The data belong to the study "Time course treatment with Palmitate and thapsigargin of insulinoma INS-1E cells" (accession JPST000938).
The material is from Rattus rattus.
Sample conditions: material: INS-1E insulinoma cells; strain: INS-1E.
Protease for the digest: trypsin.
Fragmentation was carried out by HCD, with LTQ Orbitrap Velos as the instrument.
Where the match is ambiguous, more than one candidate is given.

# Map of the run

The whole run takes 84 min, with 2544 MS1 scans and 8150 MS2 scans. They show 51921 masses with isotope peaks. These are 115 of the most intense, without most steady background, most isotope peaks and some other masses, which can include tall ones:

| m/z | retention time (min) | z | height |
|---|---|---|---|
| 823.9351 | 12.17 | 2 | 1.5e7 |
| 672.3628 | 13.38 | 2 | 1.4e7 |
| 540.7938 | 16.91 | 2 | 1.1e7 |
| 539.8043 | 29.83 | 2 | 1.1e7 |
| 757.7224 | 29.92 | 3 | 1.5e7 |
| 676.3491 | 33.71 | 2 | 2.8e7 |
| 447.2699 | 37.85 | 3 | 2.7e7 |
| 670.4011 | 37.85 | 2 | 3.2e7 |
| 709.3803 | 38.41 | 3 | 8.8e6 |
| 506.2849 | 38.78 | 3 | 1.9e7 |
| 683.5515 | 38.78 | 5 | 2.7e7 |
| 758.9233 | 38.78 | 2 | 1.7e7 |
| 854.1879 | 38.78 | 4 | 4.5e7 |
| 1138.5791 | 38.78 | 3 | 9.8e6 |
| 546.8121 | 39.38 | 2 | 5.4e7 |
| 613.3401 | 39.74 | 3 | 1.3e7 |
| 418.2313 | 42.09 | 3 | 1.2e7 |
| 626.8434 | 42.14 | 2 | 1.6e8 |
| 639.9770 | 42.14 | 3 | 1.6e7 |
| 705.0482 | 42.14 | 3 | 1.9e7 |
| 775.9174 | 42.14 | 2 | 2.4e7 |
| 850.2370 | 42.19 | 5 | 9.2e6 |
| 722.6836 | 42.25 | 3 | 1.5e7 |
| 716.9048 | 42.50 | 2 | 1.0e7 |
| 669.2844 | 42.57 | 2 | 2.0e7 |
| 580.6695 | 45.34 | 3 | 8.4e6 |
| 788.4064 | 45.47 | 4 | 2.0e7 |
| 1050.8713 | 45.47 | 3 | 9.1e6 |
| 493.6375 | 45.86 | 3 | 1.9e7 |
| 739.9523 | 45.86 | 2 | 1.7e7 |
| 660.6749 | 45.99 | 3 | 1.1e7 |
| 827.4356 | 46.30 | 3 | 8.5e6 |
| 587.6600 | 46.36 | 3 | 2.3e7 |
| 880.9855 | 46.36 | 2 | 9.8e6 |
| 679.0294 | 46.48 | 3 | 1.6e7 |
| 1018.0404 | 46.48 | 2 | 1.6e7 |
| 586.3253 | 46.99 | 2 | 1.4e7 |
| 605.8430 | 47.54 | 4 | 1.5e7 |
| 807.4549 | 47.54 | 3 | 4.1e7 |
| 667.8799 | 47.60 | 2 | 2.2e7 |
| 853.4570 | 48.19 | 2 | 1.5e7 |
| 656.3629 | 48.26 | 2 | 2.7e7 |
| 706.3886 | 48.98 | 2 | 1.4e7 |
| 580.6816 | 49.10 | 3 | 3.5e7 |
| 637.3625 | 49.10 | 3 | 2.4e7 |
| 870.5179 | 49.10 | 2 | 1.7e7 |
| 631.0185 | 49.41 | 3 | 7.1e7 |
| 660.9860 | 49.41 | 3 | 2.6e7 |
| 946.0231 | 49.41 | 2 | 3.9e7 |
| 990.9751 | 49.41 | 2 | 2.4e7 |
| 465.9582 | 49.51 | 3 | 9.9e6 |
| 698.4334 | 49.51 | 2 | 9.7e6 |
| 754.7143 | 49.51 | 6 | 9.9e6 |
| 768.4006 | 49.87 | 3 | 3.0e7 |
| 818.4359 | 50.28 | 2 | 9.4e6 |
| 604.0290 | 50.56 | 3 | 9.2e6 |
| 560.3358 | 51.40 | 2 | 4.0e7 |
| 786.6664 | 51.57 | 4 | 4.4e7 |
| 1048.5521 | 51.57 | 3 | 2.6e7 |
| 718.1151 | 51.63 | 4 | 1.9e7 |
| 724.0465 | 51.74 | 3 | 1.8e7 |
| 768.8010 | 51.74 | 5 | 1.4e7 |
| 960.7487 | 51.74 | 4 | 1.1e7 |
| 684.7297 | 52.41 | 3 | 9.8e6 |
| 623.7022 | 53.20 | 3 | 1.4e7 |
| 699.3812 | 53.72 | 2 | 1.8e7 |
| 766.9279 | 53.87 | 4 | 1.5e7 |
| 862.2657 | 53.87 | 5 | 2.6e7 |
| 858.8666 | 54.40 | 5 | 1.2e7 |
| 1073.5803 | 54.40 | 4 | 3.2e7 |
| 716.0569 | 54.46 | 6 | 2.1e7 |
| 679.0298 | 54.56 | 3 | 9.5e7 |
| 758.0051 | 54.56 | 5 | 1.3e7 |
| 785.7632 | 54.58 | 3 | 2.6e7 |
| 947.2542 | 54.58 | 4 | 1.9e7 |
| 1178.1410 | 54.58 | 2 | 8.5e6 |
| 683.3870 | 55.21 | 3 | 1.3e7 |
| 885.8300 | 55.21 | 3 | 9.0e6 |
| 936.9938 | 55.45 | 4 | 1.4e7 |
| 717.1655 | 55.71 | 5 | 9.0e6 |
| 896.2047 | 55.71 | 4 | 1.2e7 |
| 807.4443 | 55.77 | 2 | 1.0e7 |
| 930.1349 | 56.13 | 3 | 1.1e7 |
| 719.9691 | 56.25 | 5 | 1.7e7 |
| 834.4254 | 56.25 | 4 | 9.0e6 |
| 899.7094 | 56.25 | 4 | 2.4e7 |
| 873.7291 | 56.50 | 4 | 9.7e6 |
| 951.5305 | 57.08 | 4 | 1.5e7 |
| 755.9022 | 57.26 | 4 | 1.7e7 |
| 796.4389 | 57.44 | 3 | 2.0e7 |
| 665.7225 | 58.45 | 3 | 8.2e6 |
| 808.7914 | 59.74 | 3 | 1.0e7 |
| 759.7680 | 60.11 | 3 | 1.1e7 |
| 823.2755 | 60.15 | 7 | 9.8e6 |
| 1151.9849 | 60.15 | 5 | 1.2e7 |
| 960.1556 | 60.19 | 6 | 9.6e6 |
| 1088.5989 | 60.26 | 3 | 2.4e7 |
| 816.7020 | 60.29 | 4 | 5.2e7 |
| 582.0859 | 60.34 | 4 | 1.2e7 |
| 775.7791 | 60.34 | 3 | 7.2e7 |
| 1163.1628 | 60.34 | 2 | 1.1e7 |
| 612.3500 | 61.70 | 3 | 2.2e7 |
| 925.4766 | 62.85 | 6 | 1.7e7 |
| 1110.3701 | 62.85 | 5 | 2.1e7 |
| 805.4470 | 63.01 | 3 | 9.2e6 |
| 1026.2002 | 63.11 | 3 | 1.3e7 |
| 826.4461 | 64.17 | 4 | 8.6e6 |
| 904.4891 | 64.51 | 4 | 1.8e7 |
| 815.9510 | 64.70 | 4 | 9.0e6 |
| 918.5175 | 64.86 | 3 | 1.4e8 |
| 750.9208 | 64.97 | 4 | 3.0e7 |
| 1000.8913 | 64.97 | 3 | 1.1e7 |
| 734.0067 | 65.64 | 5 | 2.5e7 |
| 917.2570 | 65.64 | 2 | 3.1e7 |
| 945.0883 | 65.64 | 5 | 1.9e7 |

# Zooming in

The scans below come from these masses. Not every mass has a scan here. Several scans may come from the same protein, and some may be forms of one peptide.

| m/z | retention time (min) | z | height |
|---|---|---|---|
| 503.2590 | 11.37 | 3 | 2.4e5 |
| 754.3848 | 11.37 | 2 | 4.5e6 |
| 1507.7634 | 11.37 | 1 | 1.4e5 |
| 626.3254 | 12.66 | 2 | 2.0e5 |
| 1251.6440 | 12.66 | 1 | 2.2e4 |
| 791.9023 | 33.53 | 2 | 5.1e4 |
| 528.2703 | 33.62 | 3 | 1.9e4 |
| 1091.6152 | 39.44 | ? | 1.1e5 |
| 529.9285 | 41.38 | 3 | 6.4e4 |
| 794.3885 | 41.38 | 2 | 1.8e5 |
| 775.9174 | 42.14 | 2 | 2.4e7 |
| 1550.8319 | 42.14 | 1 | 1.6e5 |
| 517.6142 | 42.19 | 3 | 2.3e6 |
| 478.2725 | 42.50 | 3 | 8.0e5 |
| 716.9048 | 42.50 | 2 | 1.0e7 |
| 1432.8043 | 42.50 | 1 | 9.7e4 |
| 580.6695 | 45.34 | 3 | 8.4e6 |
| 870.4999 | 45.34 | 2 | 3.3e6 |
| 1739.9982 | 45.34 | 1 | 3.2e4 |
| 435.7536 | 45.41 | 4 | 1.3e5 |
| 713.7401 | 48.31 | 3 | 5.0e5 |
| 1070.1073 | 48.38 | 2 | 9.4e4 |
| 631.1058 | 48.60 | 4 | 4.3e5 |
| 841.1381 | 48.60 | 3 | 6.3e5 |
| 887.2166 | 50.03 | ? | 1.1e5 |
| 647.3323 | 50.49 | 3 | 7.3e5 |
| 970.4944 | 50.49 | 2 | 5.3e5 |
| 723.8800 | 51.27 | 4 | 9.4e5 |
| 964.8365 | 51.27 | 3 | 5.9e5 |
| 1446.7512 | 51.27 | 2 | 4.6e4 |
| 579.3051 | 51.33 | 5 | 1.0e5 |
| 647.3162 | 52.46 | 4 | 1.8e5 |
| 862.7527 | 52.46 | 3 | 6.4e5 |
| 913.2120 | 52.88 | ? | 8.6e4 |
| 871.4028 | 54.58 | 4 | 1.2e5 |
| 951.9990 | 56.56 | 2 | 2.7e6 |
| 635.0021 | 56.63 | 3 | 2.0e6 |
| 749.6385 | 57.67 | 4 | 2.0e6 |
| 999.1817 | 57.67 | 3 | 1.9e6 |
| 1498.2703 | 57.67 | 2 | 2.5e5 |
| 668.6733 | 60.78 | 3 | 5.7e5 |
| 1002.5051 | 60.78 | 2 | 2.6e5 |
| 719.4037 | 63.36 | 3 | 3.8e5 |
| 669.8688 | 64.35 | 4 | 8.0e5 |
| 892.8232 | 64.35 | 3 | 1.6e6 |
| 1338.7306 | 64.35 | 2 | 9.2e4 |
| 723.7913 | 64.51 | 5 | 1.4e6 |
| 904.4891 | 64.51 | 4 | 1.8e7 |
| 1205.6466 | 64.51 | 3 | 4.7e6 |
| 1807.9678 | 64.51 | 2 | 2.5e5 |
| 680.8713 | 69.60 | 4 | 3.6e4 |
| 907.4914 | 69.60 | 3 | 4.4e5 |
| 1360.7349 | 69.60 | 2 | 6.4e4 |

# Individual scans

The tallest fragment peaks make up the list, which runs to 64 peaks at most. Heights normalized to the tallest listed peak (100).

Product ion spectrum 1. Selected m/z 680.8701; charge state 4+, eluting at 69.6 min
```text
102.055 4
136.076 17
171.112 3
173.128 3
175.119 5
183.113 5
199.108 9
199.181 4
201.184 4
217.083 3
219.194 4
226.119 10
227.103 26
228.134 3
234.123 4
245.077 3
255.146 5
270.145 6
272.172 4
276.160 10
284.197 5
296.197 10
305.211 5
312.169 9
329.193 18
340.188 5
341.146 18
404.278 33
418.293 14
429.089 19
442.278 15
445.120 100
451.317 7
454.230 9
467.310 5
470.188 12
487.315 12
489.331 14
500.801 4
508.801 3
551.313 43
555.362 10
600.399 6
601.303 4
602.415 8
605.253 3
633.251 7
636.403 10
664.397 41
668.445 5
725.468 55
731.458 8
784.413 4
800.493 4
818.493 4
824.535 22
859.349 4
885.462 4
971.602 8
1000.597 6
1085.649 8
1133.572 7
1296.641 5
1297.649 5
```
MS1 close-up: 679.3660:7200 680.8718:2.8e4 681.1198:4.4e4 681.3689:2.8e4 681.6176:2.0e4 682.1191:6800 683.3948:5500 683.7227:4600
Interpretation: (+304.21)-VM(+15.99)IPQDEYPEINFVGLLIGPR
Estimated probability: 0.99
Assigned peaks: 102.055 E immonium, 136.076 Y immonium, 171.112 int. GL, 175.119 y1, 199.108 int. PE-CO, 217.083 int. DE-CO, 226.119 int. PQ, 227.103 int. PE, 228.134 int. IN, 245.077 int. DE, 255.146 y2-NH3, 272.172 y2, 284.197 int. GLL, 305.211 whole tag, 312.169 y3-NH3, 329.193 y3, 340.188 int. PEI, 341.146 int. PQD, 404.278 b1, 442.278 y4, 454.230 int. IPQD, 470.188 int. PQDE, 487.315 b2-CH4SO, 551.313 b2, 555.362 y5, 600.399 b3-CH4SO, 601.303 int. PEINF, 633.251 int. PQDEY, 636.403 a3, 664.397 b3, 668.445 y6, 725.468 y7, 824.535 y8, 971.602 y9, 1085.649 y10, 1133.572 b7, 1296.641 b8, 1297.649 b8 13C

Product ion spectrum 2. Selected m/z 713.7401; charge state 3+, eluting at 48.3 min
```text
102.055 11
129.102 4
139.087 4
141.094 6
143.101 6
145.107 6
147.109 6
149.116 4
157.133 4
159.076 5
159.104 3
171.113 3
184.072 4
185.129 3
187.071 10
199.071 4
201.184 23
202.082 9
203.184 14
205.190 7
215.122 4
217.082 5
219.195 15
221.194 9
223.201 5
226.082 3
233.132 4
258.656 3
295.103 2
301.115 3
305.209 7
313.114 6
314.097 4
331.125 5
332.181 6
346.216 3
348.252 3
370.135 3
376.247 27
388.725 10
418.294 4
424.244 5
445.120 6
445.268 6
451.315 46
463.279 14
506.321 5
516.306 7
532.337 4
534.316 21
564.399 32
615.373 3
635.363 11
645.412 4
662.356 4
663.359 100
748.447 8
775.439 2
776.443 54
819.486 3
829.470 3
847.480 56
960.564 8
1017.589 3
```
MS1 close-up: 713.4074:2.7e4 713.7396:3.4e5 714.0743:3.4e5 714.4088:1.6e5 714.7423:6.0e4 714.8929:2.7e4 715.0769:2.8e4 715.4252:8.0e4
Interpretation: (+304.21)-ASAELALGENSEVLK(+304.21)
Estimated probability: 0.99
Assigned peaks: 102.055 E immonium, 157.133 int. LA-CO, 159.076 int. SA, 171.113 int. LG, 184.072 int. NS-H2O, 185.129 int. LA, 187.071 int. GE, 199.071 int. SE-H2O, 202.082 int. NS, 217.082 int. SE, 301.115 int. GEN, 305.209 whole tag, 313.114 int. ENS-H2O, 331.125 int. ENS, 348.252 a1, 376.247 b1, 445.268 b2-H2O, 451.315 y1, 463.279 b2, 506.321 a3, 516.306 b3-H2O, 534.316 b3, 564.399 y2, 635.363 a4, 663.359 b4, 748.447 a5, 776.443 b5, 819.486 a6, 829.470 b6-H2O, 847.480 b6, 960.564 b7, 1017.589 b8

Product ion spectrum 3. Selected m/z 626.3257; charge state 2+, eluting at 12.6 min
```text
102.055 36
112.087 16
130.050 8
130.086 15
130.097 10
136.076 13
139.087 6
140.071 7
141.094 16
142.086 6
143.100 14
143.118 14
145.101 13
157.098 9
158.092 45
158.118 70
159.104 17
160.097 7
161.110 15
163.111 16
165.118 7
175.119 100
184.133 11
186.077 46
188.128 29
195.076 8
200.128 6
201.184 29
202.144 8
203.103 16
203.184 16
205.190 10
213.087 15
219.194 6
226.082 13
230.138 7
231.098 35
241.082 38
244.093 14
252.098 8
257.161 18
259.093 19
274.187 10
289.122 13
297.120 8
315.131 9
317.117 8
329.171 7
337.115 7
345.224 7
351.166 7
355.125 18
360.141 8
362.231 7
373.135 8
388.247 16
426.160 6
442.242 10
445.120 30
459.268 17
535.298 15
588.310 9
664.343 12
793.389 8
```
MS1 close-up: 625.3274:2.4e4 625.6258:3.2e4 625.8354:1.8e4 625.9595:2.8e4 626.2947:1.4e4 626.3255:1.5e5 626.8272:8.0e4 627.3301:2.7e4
Interpretation: (+304.21)-TEEENAVR
Estimated probability: 0.99
Assigned peaks: 102.055 E immonium, 112.087 R-NH3 immonium, 158.092 y1-NH3, 175.119 y1, 230.138 y4++, 257.161 y2-NH3, 274.187 y2, 297.120 int. ENA-H2O, 315.131 int. ENA, 345.224 y3, 355.125 int. EEN-H2O, 373.135 int. EEN, 442.242 y4-NH3, 459.268 y4, 535.298 b2, 588.310 y5, 664.343 b3, 793.389 b4

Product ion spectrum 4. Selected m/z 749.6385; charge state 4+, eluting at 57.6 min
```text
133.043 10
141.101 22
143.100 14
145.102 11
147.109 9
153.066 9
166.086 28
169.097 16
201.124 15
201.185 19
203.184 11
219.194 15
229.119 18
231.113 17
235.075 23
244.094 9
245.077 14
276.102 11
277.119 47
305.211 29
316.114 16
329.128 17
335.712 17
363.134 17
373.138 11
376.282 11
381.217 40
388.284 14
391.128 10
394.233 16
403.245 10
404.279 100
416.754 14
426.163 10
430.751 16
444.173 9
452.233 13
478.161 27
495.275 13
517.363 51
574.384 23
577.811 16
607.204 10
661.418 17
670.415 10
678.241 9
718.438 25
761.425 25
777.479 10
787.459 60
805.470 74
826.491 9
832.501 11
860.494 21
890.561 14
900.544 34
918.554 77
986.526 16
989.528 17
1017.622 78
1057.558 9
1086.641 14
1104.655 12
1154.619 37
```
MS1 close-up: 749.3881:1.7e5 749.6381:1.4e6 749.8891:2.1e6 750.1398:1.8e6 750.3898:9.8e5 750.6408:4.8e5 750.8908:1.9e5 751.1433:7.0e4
Interpretation: (+304.21)-VLGSGSLVSM(+15.99)QDEAFPAC(+57.02)K(+304.21)VEF
Estimated probability: 0.99
Assigned peaks: 133.043 C(cam) immonium, 141.101 int. PA-CO, 166.086 y1, 169.097 int. PA, 201.124 int. SL, 229.119 int. VE, 235.075 int. SM(+15.99), 244.094 int. QD, 245.077 int. DE, 276.102 int. M(+15.99)Q, 277.119 y2-H2O, 305.211 whole tag, 316.114 int. DEA, 329.128 int. PAC(+57.02), 363.134 int. SM(+15.99)Q, 373.138 int. QDE, 376.282 a1, 391.128 int. M(+15.99)QD, 404.279 b1, 444.173 int. QDEA, 478.161 int. SM(+15.99)QD, 517.363 b2, 574.384 b3, 577.811 y7++, 661.418 b4, 718.438 b5, 761.425 int. PAC(+57.02)K(+304.21), 777.479 a6, 787.459 b6-H2O, 805.470 b6, 826.491 y4, 860.494 int. PAC(+57.02)K(+304.21)V, 890.561 a7, 900.544 b7-H2O, 918.554 b7, 986.526 y5, 989.528 int. PAC(+57.02)K(+304.21)VE, 1017.622 b8, 1057.558 y6, 1086.641 b9-H2O, 1104.655 b9, 1154.619 y7

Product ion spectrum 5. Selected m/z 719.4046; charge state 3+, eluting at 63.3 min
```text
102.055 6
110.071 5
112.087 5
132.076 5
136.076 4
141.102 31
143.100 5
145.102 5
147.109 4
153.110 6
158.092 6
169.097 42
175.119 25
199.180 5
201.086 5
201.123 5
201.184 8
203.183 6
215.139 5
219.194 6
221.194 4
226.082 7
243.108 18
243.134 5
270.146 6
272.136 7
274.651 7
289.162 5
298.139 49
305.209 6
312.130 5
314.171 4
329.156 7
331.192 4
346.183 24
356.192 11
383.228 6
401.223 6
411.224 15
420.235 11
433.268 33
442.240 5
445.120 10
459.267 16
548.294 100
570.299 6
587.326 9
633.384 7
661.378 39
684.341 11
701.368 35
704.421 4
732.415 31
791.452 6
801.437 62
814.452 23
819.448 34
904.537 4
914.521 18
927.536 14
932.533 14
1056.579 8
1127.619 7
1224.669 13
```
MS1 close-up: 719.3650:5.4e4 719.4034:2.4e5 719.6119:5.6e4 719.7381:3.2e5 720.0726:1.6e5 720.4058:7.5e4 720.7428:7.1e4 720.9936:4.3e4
Interpretation: (+304.21)-QDLASLPAELINQIGNR
Estimated probability: 0.99
Assigned peaks: 102.055 E immonium, 112.087 R-NH3 immonium, 141.102 int. PA-CO, 158.092 y1-NH3, 169.097 int. PA, 175.119 y1, 201.086 int. AE, 201.123 int. SL, 215.139 int. EL-CO, 243.108 int. NQ, 243.134 int. EL, 272.136 y2-NH3, 289.162 y2, 298.139 int. PAE, 305.209 whole tag, 314.171 int. AEL, 329.156 y3-NH3, 346.183 y3, 356.192 int. INQ, 411.224 int. LPAE, 433.268 b1, 442.240 y4-NH3, 459.267 y4, 548.294 b2, 570.299 y5-NH3, 587.326 y5, 633.384 a3, 661.378 b3, 684.341 y6-NH3, 701.368 y6, 704.421 a4, 732.415 b4, 791.452 a5, 801.437 b5-H2O, 814.452 y7, 819.448 b5, 904.537 a6, 914.521 b6-H2O, 927.536 y8, 932.533 b6, 1056.579 y9, 1127.619 y10, 1224.669 y11

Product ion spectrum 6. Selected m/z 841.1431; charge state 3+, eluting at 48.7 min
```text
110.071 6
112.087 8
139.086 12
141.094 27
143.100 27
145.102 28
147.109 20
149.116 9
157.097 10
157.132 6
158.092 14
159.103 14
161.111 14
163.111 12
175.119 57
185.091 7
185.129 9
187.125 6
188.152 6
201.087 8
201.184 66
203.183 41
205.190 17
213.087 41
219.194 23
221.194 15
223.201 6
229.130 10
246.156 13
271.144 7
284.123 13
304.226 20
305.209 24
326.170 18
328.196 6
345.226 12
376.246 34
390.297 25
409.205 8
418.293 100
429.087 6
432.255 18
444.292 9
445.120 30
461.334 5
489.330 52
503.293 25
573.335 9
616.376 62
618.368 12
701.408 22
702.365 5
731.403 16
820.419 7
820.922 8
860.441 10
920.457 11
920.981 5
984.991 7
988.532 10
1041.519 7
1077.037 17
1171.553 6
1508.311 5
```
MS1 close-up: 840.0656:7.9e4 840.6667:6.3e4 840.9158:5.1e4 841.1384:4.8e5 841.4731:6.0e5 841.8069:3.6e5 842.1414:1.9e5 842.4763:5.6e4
Interpretation: (+304.21)-IAPDLTAQDK(+304.21)EDIASVAR
Estimated probability: 0.99
Assigned peaks: 112.087 R-NH3 immonium, 158.092 y1-NH3, 175.119 y1, 229.130 y2-NH3, 246.156 y2, 284.123 int. APD, 305.209 whole tag, 326.170 int. PDL, 328.196 y3-NH3, 345.226 y3, 390.297 a1, 418.293 b1, 432.255 y4, 461.334 a2, 489.330 b2, 503.293 y5, 616.376 y6, 701.408 b4, 731.403 y7, 860.441 y8

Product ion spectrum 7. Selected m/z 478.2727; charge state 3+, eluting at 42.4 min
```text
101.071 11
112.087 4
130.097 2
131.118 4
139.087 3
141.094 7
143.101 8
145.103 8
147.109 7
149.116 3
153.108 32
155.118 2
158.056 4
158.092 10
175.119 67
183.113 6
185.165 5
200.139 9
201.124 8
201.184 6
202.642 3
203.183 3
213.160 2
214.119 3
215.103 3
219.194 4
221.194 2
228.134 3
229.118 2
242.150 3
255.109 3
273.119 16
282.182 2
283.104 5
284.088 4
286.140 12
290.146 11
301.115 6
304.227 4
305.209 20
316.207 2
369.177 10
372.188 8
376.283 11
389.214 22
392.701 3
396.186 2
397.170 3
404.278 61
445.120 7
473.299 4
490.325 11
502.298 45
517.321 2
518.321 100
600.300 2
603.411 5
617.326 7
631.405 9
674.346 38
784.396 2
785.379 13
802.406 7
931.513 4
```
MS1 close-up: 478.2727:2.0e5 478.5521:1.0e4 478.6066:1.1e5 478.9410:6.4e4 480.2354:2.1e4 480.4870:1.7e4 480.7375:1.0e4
Interpretation: (+304.21)-VNLQGDIVDR
Estimated probability: 0.99
Assigned peaks: 101.071 Q immonium, 112.087 R-NH3 immonium, 158.092 y1-NH3, 175.119 y1, 185.165 int. IV-CO, 200.139 int. NL-CO, 201.124 int. DI-CO, 213.160 int. IV, 215.103 int. VD, 228.134 int. NL, 229.118 int. DI, 242.150 int. LQ, 273.119 y2-NH3, 286.140 int. GDI, 290.146 y2, 301.115 int. QGD, 305.209 whole tag, 372.188 y3-NH3, 376.283 a1, 389.214 y3, 392.701 y7-H2O++, 404.278 b1, 490.325 a2, 502.298 y4, 518.321 b2, 600.300 y5-NH3, 603.411 a3, 617.326 y5, 631.405 b3, 674.346 y6, 784.396 y7-H2O, 785.379 y7-NH3, 802.406 y7, 931.513 b6

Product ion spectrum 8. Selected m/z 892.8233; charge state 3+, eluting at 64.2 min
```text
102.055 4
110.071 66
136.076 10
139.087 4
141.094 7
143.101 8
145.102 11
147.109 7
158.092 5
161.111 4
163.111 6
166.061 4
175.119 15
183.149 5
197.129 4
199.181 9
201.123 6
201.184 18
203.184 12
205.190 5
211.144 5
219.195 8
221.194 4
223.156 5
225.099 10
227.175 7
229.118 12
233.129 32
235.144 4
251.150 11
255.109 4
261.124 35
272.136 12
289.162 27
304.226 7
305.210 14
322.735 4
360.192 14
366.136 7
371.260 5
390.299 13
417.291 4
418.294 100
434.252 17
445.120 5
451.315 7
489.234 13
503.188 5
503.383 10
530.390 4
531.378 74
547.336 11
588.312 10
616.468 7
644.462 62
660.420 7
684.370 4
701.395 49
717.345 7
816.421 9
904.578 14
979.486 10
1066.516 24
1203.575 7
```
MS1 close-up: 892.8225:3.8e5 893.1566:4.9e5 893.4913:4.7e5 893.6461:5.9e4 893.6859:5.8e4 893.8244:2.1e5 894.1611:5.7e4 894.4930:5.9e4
Interpretation: (+304.21)-LILPYVELDLHSYDLGIENR
Estimated probability: 0.99
Assigned peaks: 102.055 E immonium, 110.071 H immonium, 136.076 Y immonium, 158.092 y1-NH3, 175.119 y1, 183.149 int. LP-CO, 199.181 int. IL-CO, 201.123 int. VE-CO, 211.144 int. LP, 223.156 int. LH-CO, 225.099 int. HS, 227.175 int. IL, 229.118 int. VE, 233.129 int. PY-CO, 251.150 int. LH, 261.124 int. PY, 272.136 y2-NH3, 289.162 y2, 305.210 whole tag, 360.192 int. PYV, 366.136 int. SYD, 390.299 a1, 418.294 b1, 489.234 int. PYVE, 503.188 int. HSYD, 503.383 a2, 531.378 b2, 588.312 y5, 616.468 a3, 644.462 b3, 684.370 y6-NH3, 701.395 y6, 717.345 int. PYVELD, 816.421 y7, 904.578 b5, 979.486 y8, 1066.516 y9, 1203.575 y10

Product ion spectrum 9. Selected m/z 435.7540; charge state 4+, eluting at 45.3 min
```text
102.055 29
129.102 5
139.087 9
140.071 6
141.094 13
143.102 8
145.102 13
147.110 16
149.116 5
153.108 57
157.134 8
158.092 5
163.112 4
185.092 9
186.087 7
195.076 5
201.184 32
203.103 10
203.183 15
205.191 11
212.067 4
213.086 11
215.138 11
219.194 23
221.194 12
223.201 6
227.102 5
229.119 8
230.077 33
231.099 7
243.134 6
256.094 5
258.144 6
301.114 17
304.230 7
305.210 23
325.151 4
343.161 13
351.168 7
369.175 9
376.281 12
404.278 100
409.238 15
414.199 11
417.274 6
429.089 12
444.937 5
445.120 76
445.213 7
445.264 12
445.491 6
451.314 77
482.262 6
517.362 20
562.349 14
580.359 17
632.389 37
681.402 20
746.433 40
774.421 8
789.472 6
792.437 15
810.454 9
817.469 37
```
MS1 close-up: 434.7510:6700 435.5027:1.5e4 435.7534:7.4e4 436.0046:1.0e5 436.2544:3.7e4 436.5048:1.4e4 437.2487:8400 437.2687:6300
Interpretation: (+304.21)-VLDNAIETEK(+304.21)
Estimated probability: 0.99
Assigned peaks: 102.055 E immonium, 301.114 int. DNA, 305.210 whole tag, 343.161 int. LDN, 376.281 a1, 404.278 b1, 414.199 int. LDNA, 451.314 y1, 517.362 b2, 562.349 y2-H2O, 580.359 y2, 632.389 b3, 681.402 y3, 746.433 b4, 789.472 a5, 792.437 y4-H2O, 810.454 y4, 817.469 b5

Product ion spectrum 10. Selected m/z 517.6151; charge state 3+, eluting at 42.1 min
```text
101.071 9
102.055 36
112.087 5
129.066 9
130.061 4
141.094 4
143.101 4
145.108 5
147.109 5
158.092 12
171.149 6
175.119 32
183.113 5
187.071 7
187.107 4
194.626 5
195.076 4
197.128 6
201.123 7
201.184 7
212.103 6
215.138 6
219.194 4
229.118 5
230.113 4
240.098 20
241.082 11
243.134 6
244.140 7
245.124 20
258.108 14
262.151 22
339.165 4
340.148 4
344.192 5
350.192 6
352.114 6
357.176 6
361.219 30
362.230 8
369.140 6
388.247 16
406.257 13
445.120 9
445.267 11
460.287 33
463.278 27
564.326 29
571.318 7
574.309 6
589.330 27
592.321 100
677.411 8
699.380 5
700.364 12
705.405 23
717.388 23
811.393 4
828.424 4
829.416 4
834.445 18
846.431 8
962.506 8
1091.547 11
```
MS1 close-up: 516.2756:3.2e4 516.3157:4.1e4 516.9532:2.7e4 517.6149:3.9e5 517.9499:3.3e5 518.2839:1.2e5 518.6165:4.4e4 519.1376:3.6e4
Interpretation: (+304.21)-TGELEQEVVSR
Estimated probability: 0.99
Assigned peaks: 101.071 Q immonium, 102.055 E immonium, 112.087 R-NH3 immonium, 158.092 y1-NH3, 175.119 y1, 187.071 int. GE, 187.107 int. VS, 201.123 int. EV-CO, 215.138 int. EL-CO, 229.118 int. EV, 230.113 int. EQ-CO, 240.098 int. EQ-H2O, 243.134 int. EL, 244.140 y2-H2O, 245.124 y2-NH3, 258.108 int. EQ, 262.151 y2, 339.165 int. QEV-H2O, 344.192 y3-NH3, 350.192 y6-H2O++, 357.176 int. QEV, 361.219 y3, 406.257 b1, 445.267 b2-H2O, 460.287 y4, 463.278 b2, 564.326 a3, 571.318 y5-H2O, 574.309 b3-H2O, 589.330 y5, 592.321 b3, 677.411 a4, 699.380 y6-H2O, 700.364 y6-NH3, 705.405 b4, 717.388 y6, 828.424 y7-H2O, 829.416 y7-H2O 13C, 834.445 b5, 846.431 y7, 962.506 b6, 1091.547 b7

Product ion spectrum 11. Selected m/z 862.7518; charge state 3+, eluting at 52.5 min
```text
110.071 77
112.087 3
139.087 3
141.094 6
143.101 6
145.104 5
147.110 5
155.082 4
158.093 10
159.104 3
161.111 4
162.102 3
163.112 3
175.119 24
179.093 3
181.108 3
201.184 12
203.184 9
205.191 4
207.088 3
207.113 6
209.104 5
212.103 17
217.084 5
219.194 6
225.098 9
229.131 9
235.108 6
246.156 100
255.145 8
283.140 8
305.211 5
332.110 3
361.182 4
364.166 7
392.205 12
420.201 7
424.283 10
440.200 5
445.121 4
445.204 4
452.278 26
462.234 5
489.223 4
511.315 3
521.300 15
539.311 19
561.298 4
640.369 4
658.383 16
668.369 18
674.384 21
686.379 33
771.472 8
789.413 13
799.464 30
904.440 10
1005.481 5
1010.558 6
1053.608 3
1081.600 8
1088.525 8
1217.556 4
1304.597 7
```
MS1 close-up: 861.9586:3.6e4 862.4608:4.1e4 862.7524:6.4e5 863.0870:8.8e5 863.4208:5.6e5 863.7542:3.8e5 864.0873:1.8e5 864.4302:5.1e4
Interpretation: (+304.21)-FSFLPGGAHSEM(+15.99)TDDLVTDAR
Estimated probability: 0.99
Assigned peaks: 110.071 H immonium, 112.087 R-NH3 immonium, 155.082 int. PG, 158.093 y1-NH3, 175.119 y1, 181.108 int. AH-CO, 207.088 int. HS-H2O, 207.113 int. SF-CO, 209.104 int. AH, 212.103 int. PGG, 217.084 int. SE, 225.098 int. HS, 229.131 y2-NH3, 235.108 int. SF, 246.156 y2, 283.140 int. PGGA, 305.211 whole tag, 332.110 int. TDD, 361.182 y3, 420.201 int. PGGAH, 424.283 a1, 445.204 y4-NH3, 452.278 b1, 462.234 y4, 511.315 a2, 521.300 b2-H2O, 539.311 b2, 561.298 y5, 658.383 a3, 668.369 b3-H2O, 674.384 y6, 686.379 b3, 771.472 a4, 789.413 y7, 799.464 b4, 904.440 y8, 1005.481 y9, 1010.558 b7, 1053.608 a8, 1081.600 b8, 1088.525 y10-CH4SO, 1217.556 y11-CH4SO, 1304.597 y12-CH4SO

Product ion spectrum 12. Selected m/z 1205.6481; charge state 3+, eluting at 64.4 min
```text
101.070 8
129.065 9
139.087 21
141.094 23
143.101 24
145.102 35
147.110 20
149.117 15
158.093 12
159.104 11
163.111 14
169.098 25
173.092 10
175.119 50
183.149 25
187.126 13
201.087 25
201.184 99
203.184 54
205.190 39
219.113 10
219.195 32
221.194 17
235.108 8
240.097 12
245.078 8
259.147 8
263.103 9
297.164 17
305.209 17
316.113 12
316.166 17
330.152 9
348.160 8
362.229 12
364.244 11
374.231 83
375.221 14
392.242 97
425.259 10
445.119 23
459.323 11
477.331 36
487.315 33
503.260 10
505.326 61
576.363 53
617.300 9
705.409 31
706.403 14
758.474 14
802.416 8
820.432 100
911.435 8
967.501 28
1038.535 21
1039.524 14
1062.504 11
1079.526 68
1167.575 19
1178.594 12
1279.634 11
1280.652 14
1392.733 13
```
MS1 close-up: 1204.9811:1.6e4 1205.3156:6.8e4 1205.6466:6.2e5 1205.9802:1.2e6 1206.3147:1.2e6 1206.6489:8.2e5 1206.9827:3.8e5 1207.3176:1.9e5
Interpretation: (+304.21)-SLAEDFAEQPIK(+304.21)DAVITVPAFFNQAER
Estimated probability: 0.99
Assigned peaks: 101.070 Q immonium, 158.093 y1-NH3, 169.098 int. PA, 173.092 int. AE-CO, 175.119 y1, 201.087 int. AE, 219.113 int. FA, 235.108 int. DF-CO, 245.078 int. ED, 263.103 int. DF, 305.209 whole tag, 316.113 int. AED, 316.166 int. PAF, 348.160 int. FAE, 364.244 a1, 392.242 b1, 477.331 a2, 487.315 b2-H2O, 503.260 y4, 505.326 b2, 576.363 b3, 617.300 y5, 705.409 b4, 706.403 b4 13C, 758.474 int. PIK(+304.21)D, 802.416 b5-H2O, 820.432 b5, 911.435 y7, 967.501 b6, 1038.535 b7, 1039.524 b7 13C, 1062.504 y9-NH3, 1079.526 y9, 1167.575 b8, 1178.594 y10, 1279.634 y11, 1280.652 y11 13C

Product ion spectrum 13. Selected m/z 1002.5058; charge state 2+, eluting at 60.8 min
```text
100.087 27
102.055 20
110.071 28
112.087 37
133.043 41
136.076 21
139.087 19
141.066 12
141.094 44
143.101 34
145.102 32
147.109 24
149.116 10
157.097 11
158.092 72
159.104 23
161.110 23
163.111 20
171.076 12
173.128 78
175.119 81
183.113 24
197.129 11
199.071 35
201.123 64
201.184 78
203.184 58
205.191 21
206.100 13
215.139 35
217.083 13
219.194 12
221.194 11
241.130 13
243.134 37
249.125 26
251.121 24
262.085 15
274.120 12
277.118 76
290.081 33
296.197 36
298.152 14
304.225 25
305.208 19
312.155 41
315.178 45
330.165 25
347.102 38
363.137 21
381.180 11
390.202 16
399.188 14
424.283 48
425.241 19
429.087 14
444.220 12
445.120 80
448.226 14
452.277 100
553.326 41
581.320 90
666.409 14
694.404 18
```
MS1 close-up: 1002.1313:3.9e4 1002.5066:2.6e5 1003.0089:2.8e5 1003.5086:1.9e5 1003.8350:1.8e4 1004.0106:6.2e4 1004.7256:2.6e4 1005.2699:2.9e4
Interpretation: (+304.21)-FEILSLESLC(+57.02)EGM(+15.99)R
Estimated probability: 0.90
Assigned peaks: 102.055 E immonium, 112.087 R-NH3 immonium, 133.043 C(cam) immonium, 158.092 y1-NH3, 175.119 y1, 305.208 whole tag, 312.155 int. SLE-H2O, 315.178 y3-CH4SO, 330.165 int. SLE, 347.102 int. C(+57.02)EG, 424.283 a1, 444.220 y4-CH4SO, 452.277 b1, 553.326 a2, 581.320 b2, 666.409 a3, 694.404 b3

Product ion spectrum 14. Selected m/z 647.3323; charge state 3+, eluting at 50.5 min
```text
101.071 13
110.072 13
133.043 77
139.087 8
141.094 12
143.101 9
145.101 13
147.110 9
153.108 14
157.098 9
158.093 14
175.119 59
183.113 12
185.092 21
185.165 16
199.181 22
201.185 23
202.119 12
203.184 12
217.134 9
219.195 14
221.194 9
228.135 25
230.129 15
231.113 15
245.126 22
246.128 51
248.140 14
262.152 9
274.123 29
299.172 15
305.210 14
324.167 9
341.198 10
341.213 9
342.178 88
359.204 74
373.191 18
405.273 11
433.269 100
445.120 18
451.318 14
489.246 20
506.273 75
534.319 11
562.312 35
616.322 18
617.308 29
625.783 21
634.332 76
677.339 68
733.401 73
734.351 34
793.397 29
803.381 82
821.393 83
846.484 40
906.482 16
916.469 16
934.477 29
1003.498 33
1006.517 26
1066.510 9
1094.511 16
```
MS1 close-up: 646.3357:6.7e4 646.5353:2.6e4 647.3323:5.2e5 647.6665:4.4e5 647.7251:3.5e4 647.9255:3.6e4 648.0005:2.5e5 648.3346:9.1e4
Interpretation: (+304.21)-QEDGSLC(+57.02)LVQFPSR
Estimated probability: 0.99
Assigned peaks: 101.071 Q immonium, 133.043 C(cam) immonium, 157.098 int. PS-CO, 158.093 y1-NH3, 175.119 y1, 185.092 int. PS, 228.135 int. VQ, 245.126 y2-NH3, 246.128 int. LC(+57.02)-CO, 262.152 y2, 274.123 int. LC(+57.02), 305.210 whole tag, 341.198 y3-H2O, 341.213 int. LVQ, 342.178 y3-NH3, 359.204 y3, 373.191 int. C(+57.02)LV, 405.273 a1, 433.269 b1, 489.246 y4-NH3, 506.273 y4, 534.319 a2, 562.312 b2, 616.322 y5-H2O, 617.308 y5-NH3, 634.332 y5, 677.339 b3, 733.401 y6, 793.397 a5, 803.381 b5-H2O, 821.393 b5, 846.484 y7, 906.482 a6, 916.469 b6-H2O, 934.477 b6, 1006.517 y8, 1066.510 a7, 1094.511 b7

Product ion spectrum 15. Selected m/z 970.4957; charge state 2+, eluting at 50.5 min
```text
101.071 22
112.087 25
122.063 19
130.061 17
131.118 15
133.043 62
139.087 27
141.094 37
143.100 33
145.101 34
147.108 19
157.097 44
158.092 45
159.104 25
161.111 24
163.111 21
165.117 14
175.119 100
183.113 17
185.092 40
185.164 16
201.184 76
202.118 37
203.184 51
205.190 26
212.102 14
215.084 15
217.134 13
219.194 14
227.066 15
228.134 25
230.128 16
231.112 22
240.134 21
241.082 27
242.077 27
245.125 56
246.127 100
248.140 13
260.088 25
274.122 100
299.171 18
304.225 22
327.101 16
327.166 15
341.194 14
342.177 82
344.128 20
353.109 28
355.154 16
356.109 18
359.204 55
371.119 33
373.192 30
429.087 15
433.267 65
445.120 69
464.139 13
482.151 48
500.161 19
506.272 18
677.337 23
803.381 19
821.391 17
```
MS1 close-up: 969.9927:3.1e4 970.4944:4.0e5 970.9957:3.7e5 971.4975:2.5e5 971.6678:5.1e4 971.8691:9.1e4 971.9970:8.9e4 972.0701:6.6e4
Same neutral mass as scan 14, at another charge and at about the same time. The peaks in common include scan 14's b1, b3, b5, y1, y3 and y4.
Interpretation: (+304.21)-QEDGSLC(+57.02)LVQFPSR
Estimated probability: 0.90
Assigned peaks: 101.071 Q immonium, 112.087 R-NH3 immonium, 133.043 C(cam) immonium, 158.092 y1-NH3, 175.119 y1, 242.077 int. DGS-H2O, 245.125 y2-NH3, 260.088 int. DGS, 341.194 y3-H2O, 342.177 y3-NH3, 359.204 y3, 373.192 int. C(+57.02)LV, 433.267 b1, 506.272 y4, 677.337 b3, 803.381 b5-H2O, 821.391 b5

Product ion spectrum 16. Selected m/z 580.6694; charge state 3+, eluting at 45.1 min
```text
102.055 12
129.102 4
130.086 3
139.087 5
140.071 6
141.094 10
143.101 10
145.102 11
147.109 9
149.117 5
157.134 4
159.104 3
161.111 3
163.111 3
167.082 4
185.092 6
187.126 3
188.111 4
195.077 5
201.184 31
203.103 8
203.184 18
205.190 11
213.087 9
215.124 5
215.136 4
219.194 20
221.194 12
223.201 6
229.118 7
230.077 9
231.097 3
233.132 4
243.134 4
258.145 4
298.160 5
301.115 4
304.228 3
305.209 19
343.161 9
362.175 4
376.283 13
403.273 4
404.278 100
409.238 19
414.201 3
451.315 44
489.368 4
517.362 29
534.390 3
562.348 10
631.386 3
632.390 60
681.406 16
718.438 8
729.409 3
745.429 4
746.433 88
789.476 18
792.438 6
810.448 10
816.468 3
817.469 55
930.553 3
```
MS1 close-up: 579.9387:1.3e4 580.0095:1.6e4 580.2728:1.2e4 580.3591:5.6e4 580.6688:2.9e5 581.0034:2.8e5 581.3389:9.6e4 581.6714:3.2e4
Same neutral mass as scan 9, in a different charge state and at about the same time. Shared peaks include scan 9's b1, b2, b3, b4, b5, y1, y3 and y4.
Interpretation: (+304.21)-VLDNAIETEK(+304.21)
Estimated probability: 0.99
Assigned peaks: 102.055 E immonium, 203.103 int. ET-CO, 213.087 int. ET-H2O, 215.136 int. IE-CO, 229.118 int. LD, 230.077 int. DN, 231.097 int. ET, 243.134 int. IE, 301.115 int. DNA, 305.209 whole tag, 343.161 int. LDN, 376.283 a1, 404.278 b1, 414.201 int. LDNA, 451.315 y1, 489.368 a2, 517.362 b2, 562.348 y2-H2O, 632.390 b3, 681.406 y3, 718.438 a4, 729.409 b4-NH3, 746.433 b4, 789.476 a5, 792.438 y4-H2O, 810.448 y4, 817.469 b5, 930.553 b6

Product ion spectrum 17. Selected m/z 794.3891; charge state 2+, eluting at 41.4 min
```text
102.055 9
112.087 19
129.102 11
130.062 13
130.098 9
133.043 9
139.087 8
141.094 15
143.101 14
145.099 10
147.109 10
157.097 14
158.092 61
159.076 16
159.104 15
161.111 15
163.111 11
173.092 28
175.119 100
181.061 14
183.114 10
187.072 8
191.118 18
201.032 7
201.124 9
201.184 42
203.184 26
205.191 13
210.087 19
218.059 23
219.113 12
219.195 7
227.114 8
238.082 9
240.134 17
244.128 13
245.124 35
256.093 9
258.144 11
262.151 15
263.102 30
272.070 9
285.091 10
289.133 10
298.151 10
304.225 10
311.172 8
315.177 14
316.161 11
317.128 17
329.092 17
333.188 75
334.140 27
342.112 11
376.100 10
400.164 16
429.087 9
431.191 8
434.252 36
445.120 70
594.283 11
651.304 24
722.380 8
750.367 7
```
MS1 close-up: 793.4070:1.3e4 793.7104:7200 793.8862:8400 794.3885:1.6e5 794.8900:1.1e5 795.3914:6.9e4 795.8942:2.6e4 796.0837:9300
Interpretation: (+304.21)-EC(+57.02)GVTAAFDASR
Estimated probability: 0.99
Assigned peaks: 102.055 E immonium, 112.087 R-NH3 immonium, 133.043 C(cam) immonium, 158.092 y1-NH3, 175.119 y1, 240.134 int. GVT-H2O, 244.128 int. TAA, 245.124 y2-NH3, 258.144 int. GVT, 262.151 y2, 315.177 y3-H2O, 316.161 y3-NH3, 317.128 int. C(+57.02)GV, 333.188 y3, 334.140 int. AFD, 431.191 y4-NH3, 434.252 b1, 594.283 b2, 651.304 b3, 722.380 a4, 750.367 b4

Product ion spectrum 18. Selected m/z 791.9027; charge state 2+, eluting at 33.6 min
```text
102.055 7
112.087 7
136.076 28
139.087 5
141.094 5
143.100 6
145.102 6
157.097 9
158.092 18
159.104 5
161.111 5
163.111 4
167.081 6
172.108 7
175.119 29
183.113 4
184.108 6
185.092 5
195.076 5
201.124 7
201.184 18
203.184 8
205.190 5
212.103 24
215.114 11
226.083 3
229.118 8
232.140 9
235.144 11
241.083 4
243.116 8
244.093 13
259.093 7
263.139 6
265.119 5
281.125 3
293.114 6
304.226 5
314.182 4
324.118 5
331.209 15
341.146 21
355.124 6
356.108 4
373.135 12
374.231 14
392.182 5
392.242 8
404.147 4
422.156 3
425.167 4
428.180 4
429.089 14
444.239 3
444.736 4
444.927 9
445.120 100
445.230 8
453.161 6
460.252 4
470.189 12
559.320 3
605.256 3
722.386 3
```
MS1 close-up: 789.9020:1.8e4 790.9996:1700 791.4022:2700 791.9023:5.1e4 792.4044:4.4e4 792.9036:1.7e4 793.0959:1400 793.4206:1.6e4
Interpretation: (+304.21)-SPNEEYVEVGR
Estimated probability: 0.99
Assigned peaks: 102.055 E immonium, 112.087 R-NH3 immonium, 136.076 Y immonium, 158.092 y1-NH3, 175.119 y1, 215.114 y2-NH3, 232.140 y2, 314.182 y3-NH3, 331.209 y3, 341.146 int. PNE, 355.124 int. NEE-H2O, 373.135 int. NEE, 392.182 int. EYV, 392.242 b1, 404.147 int. EEY-H2O, 422.156 int. EEY, 460.252 y4, 470.189 int. PNEE, 559.320 y5, 722.386 y6

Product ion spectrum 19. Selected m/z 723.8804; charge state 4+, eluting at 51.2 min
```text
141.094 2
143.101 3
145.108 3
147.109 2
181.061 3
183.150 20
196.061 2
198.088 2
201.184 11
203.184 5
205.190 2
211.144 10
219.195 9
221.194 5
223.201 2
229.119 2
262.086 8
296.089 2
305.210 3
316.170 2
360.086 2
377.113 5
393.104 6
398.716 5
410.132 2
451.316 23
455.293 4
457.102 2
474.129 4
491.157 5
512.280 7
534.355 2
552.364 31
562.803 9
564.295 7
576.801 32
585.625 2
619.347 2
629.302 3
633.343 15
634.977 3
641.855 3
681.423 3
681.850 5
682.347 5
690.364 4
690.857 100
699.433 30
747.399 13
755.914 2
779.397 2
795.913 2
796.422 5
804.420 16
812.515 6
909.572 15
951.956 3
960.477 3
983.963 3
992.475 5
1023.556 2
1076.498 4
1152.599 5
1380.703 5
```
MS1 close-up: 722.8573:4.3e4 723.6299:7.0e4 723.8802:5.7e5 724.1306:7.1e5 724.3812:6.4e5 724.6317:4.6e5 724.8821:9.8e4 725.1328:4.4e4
Interpretation: (+304.21)-GYRDINEIDINM(+15.99)NDPLFTK(+304.21)
Estimated probability: 0.99
Assigned peaks: 183.150 int. PL-CO, 211.144 int. PL, 229.119 int. DI, 262.086 int. NM(+15.99), 305.210 whole tag, 377.113 int. M(+15.99)ND, 398.716 b4++, 451.316 y1, 455.293 y5++, 491.157 int. NM(+15.99)ND, 512.280 b6++, 534.355 y2-H2O, 552.364 y2, 576.801 b7++, 633.343 b8++, 681.423 y3-H2O, 681.850 b9-H2O++, 682.347 b9-NH3++, 690.857 b9++, 699.433 y3, 747.399 b10++, 779.397 b4-NH3, 795.913 b11-NH3++, 796.422 b4, 804.420 b11++, 812.515 y4, 909.572 y5, 983.963 b14-NH3++, 992.475 b14++, 1023.556 b6, 1152.599 b7, 1380.703 b9

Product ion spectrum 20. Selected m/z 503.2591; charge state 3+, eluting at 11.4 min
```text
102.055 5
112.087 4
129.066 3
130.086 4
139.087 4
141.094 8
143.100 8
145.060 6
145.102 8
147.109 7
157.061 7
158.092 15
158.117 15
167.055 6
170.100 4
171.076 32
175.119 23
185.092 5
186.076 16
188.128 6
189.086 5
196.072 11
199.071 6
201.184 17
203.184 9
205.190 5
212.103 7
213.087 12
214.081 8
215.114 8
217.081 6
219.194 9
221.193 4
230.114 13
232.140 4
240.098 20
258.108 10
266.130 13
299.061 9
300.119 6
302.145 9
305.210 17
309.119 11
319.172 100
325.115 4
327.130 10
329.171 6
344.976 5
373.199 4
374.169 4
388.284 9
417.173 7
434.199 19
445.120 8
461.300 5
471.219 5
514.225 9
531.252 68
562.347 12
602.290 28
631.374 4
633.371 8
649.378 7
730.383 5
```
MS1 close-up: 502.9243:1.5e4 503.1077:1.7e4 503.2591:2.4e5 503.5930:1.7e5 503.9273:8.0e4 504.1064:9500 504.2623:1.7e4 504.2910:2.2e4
Interpretation: (+42.01)-AGSSEK(+304.21)APDSGR
Estimated probability: 0.99
Assigned peaks: 102.055 E immonium, 112.087 R-NH3 immonium, 145.060 int. GS, 158.092 y1-NH3, 171.076 b2, 175.119 y1, 185.092 int. PD-CO, 189.086 int. SE-CO, 199.071 int. SE-H2O, 213.087 int. PD, 215.114 y2-NH3, 217.081 int. SE, 230.114 a3, 232.140 y2, 240.098 b3-H2O, 258.108 b3, 266.130 y5++, 300.119 int. PDS, 302.145 y3-NH3, 305.210 whole tag, 319.172 y3, 327.130 b4-H2O, 417.173 y4-NH3, 434.199 y4, 514.225 y5-NH3, 531.252 y5, 562.347 int. EK(+304.21), 602.290 y6, 631.374 int. SEK(+304.21)-H2O, 649.378 int. SEK(+304.21)

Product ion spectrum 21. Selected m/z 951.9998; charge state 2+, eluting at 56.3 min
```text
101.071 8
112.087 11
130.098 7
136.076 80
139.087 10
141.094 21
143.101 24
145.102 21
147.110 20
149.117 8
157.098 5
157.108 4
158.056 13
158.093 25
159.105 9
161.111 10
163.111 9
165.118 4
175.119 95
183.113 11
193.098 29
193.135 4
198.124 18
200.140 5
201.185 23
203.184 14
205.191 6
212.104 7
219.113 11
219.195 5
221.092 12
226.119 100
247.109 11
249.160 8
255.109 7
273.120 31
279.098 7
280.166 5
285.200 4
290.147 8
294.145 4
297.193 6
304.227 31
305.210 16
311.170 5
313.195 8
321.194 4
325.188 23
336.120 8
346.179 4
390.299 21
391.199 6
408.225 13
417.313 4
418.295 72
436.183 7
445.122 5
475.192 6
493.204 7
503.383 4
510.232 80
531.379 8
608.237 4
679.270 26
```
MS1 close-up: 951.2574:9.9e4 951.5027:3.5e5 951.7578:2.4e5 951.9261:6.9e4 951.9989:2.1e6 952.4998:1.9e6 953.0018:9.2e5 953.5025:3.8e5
Interpretation: (+304.21)-LLPQVM(+15.99)YLDGYDR
Estimated probability: 0.90
Assigned peaks: 101.071 Q immonium, 112.087 R-NH3 immonium, 136.076 Y immonium, 157.108 y1-H2O, 158.093 y1-NH3, 175.119 y1, 193.098 int. GY-CO, 198.124 int. PQ-CO, 219.113 int. VM(+15.99)-CO, 221.092 int. GY, 226.119 int. PQ, 247.109 int. VM(+15.99), 273.120 y2-NH3, 279.098 int. YD, 290.147 y2, 305.210 whole tag, 325.188 int. PQV, 336.120 int. DGY, 390.299 a1, 418.295 b1, 436.183 y3-NH3, 493.204 y4-NH3, 503.383 a2, 510.232 y4, 531.379 b2, 608.237 y5-NH3

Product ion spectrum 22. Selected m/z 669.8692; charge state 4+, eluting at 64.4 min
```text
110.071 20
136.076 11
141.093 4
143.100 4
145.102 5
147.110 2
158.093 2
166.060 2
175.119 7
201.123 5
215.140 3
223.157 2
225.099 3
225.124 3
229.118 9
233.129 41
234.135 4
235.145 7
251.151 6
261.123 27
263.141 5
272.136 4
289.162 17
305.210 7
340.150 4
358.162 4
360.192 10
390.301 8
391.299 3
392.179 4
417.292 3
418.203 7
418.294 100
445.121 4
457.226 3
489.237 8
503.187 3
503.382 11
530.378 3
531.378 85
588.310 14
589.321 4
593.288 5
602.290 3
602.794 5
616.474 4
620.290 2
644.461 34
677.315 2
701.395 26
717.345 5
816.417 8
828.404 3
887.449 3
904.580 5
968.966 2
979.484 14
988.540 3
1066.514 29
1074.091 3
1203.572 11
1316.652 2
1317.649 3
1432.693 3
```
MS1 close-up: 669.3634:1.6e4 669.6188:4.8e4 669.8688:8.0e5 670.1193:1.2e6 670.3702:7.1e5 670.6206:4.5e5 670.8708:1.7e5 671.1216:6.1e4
Same neutral mass as scan 8, in a different charge state and at about the same time. Recurring here: that scan's y1, y2, y5, y6, y7, y8, y9 and y10.
Interpretation: (+304.21)-LILPYVELDLHSYDLGIENR
Estimated probability: 0.99
Assigned peaks: 110.071 H immonium, 136.076 Y immonium, 158.093 y1-NH3, 175.119 y1, 201.123 int. VE-CO, 223.157 int. LH-CO, 225.099 int. HS, 229.118 int. VE, 233.129 int. PY-CO, 234.135 int. PY-CO 13C, 235.145 int. YV-CO, 251.151 int. LH, 261.123 int. PY, 263.141 int. YV, 272.136 y2-NH3, 289.162 y2, 305.210 whole tag, 340.150 int. ELD-H2O, 358.162 int. ELD, 360.192 int. PYV, 390.301 a1, 391.299 a1 13C, 392.179 int. YVE, 418.203 y3, 418.294 b1, 457.226 int. VELD, 489.237 int. PYVE, 503.187 int. HSYD, 503.382 a2, 531.378 b2, 588.310 y5, 589.321 y5 13C, 593.288 y10-H2O++, 602.290 y10++, 616.474 a3, 644.461 b3, 701.395 y6, 717.345 int. PYVELD, 816.417 y7, 828.404 y14-H2O++, 904.580 b5, 979.484 y8, 988.540 b14++, 1066.514 y9, 1203.572 y10, 1316.652 y11, 1317.649 y11 13C

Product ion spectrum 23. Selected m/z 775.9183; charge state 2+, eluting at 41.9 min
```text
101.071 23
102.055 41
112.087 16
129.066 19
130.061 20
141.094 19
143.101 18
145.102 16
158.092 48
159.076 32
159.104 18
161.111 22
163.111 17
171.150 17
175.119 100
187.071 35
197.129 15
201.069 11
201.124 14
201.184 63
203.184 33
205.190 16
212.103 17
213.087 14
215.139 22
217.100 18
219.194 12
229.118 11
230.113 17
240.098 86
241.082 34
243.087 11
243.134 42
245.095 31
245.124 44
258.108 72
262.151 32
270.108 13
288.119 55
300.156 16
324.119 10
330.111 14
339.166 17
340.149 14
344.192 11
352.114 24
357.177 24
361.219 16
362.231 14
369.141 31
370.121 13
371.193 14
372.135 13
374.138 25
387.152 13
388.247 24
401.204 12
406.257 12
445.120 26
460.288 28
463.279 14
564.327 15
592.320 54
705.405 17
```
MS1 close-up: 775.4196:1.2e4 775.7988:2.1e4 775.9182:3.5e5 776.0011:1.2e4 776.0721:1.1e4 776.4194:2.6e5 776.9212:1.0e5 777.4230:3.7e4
The same neutral mass as scan 10, at another charge and at about the same time. Shared peaks include that scan's b1, b2, b3, b4, y1, y2, y3 and y4.
Interpretation: (+304.21)-TGELEQEVVSR
Estimated probability: 0.99
Assigned peaks: 101.071 Q immonium, 102.055 E immonium, 112.087 R-NH3 immonium, 158.092 y1-NH3, 175.119 y1, 245.124 y2-NH3, 262.151 y2, 300.156 int. GEL, 339.166 int. QEV-H2O, 344.192 y3-NH3, 357.177 int. QEV, 361.219 y3, 369.141 int. EQE-H2O, 371.193 int. LEQ, 387.152 int. EQE, 406.257 b1, 460.288 y4, 463.279 b2, 564.327 a3, 592.320 b3, 705.405 b4

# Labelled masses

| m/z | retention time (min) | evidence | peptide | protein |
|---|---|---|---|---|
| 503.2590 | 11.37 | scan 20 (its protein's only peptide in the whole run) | (+42.01)-AGSSEK(+304.21)APDSGR | Prtfdc1 (rests on one peptide) |
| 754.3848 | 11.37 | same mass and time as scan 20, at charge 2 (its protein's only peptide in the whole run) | (+42.01)-AGSSEK(+304.21)APDSGR | Prtfdc1 (rests on one peptide) |
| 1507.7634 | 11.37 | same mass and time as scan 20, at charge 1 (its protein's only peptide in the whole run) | (+42.01)-AGSSEK(+304.21)APDSGR | Prtfdc1 (rests on one peptide) |
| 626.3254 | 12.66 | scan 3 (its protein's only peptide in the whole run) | (+304.21)-TEEENAVR | Map9 (rests on one peptide) |
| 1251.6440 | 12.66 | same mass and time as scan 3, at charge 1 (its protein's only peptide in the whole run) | (+304.21)-TEEENAVR | Map9 (rests on one peptide) |
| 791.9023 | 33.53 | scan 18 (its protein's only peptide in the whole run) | (+304.21)-SPNEEYVEVGR | Prkar1b (rests on one peptide) |
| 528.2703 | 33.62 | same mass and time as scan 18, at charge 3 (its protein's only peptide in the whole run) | (+304.21)-SPNEEYVEVGR | Prkar1b (rests on one peptide) |
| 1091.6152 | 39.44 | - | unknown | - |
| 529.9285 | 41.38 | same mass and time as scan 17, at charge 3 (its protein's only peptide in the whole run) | (+304.21)-EC(+57.02)GVTAAFDASR | Numbl (rests on one peptide) |
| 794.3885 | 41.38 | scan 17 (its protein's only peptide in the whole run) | (+304.21)-EC(+57.02)GVTAAFDASR | Numbl (rests on one peptide) |
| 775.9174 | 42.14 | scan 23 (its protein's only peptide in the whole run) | (+304.21)-TGELEQEVVSR | Dbnl (rests on one peptide) |
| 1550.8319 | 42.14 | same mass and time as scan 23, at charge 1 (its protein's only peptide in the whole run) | (+304.21)-TGELEQEVVSR | Dbnl (rests on one peptide) |
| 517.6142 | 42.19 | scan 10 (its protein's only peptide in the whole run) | (+304.21)-TGELEQEVVSR | Dbnl (rests on one peptide) |
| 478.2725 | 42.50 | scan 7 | (+304.21)-VNLQGDIVDR | Add1 |
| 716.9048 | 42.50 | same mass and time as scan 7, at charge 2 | (+304.21)-VNLQGDIVDR | Add1 |
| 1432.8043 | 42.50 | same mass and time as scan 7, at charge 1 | (+304.21)-VNLQGDIVDR | Add1 |
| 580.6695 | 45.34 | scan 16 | (+304.21)-VLDNAIETEK(+304.21) | Sptbn1 |
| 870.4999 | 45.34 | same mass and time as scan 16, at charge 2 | (+304.21)-VLDNAIETEK(+304.21) | Sptbn1 |
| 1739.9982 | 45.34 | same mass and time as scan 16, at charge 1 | (+304.21)-VLDNAIETEK(+304.21) | Sptbn1 |
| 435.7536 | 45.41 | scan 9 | (+304.21)-VLDNAIETEK(+304.21) | Sptbn1 |
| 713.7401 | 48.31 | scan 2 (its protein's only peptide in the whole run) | (+304.21)-ASAELALGENSEVLK(+304.21) | Got2 (rests on one peptide) |
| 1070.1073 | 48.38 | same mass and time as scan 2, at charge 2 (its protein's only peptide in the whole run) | (+304.21)-ASAELALGENSEVLK(+304.21) | Got2 (rests on one peptide) |
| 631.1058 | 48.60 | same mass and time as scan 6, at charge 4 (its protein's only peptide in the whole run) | (+304.21)-IAPDLTAQDK(+304.21)EDIASVAR | Dhodh (rests on one peptide) |
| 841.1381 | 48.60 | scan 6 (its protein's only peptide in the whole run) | (+304.21)-IAPDLTAQDK(+304.21)EDIASVAR | Dhodh (rests on one peptide) |
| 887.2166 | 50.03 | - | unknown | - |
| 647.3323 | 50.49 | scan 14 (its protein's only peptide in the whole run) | (+304.21)-QEDGSLC(+57.02)LVQFPSR | Srp19 (rests on one peptide) |
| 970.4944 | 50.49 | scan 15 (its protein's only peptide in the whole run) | (+304.21)-QEDGSLC(+57.02)LVQFPSR | Srp19 (rests on one peptide) |
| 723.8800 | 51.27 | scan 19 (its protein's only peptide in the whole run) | (+304.21)-GYRDINEIDINM(+15.99)NDPLFTK(+304.21) | Pcsk2 (rests on one peptide) |
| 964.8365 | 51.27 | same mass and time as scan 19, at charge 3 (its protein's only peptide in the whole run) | (+304.21)-GYRDINEIDINM(+15.99)NDPLFTK(+304.21) | Pcsk2 (rests on one peptide) |
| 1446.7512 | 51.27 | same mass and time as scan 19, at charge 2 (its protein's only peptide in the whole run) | (+304.21)-GYRDINEIDINM(+15.99)NDPLFTK(+304.21) | Pcsk2 (rests on one peptide) |
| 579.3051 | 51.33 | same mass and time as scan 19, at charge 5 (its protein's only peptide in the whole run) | (+304.21)-GYRDINEIDINM(+15.99)NDPLFTK(+304.21) | Pcsk2 (rests on one peptide) |
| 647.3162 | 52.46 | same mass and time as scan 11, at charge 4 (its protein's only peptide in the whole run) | (+304.21)-FSFLPGGAHSEM(+15.99)TDDLVTDAR | Gfer (rests on one peptide) |
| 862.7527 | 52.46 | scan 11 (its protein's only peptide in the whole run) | (+304.21)-FSFLPGGAHSEM(+15.99)TDDLVTDAR | Gfer (rests on one peptide) |
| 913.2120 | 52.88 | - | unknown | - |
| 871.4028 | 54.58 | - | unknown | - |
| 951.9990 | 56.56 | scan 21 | (+304.21)-LLPQVM(+15.99)YLDGYDR | Anp32a |
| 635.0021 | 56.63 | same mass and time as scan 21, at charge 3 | (+304.21)-LLPQVM(+15.99)YLDGYDR | Anp32a |
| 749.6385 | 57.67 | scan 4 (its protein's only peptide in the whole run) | (+304.21)-VLGSGSLVSM(+15.99)QDEAFPAC(+57.02)K(+304.21)VEF | Map1s (rests on one peptide) |
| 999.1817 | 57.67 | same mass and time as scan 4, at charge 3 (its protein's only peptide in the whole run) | (+304.21)-VLGSGSLVSM(+15.99)QDEAFPAC(+57.02)K(+304.21)VEF | Map1s (rests on one peptide) |
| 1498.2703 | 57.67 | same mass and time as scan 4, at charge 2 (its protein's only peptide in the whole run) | (+304.21)-VLGSGSLVSM(+15.99)QDEAFPAC(+57.02)K(+304.21)VEF | Map1s (rests on one peptide) |
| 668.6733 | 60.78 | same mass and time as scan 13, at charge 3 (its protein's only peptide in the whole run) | (+304.21)-FEILSLESLC(+57.02)EGM(+15.99)R | Pdcd11 (rests on one peptide) |
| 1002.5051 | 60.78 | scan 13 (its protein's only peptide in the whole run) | (+304.21)-FEILSLESLC(+57.02)EGM(+15.99)R | Pdcd11 (rests on one peptide) |
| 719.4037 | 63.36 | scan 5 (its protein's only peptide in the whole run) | (+304.21)-QDLASLPAELINQIGNR | Nacc1 (rests on one peptide) |
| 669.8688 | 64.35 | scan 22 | (+304.21)-LILPYVELDLHSYDLGIENR | Idh1 |
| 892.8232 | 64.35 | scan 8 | (+304.21)-LILPYVELDLHSYDLGIENR | Idh1 |
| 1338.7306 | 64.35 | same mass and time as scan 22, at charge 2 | (+304.21)-LILPYVELDLHSYDLGIENR | Idh1 |
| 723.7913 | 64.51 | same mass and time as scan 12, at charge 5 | (+304.21)-SLAEDFAEQPIK(+304.21)DAVITVPAFFNQAER | Hyou1 |
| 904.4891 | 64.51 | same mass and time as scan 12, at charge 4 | (+304.21)-SLAEDFAEQPIK(+304.21)DAVITVPAFFNQAER | Hyou1 |
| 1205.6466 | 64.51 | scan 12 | (+304.21)-SLAEDFAEQPIK(+304.21)DAVITVPAFFNQAER | Hyou1 |
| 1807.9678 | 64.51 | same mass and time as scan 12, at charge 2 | (+304.21)-SLAEDFAEQPIK(+304.21)DAVITVPAFFNQAER | Hyou1 |
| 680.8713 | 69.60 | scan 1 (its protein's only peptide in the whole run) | (+304.21)-VM(+15.99)IPQDEYPEINFVGLLIGPR | Sf1 (rests on one peptide) |
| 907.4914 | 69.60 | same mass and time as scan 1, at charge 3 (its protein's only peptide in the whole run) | (+304.21)-VM(+15.99)IPQDEYPEINFVGLLIGPR | Sf1 (rests on one peptide) |
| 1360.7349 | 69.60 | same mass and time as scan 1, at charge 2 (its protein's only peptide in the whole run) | (+304.21)-VM(+15.99)IPQDEYPEINFVGLLIGPR | Sf1 (rests on one peptide) |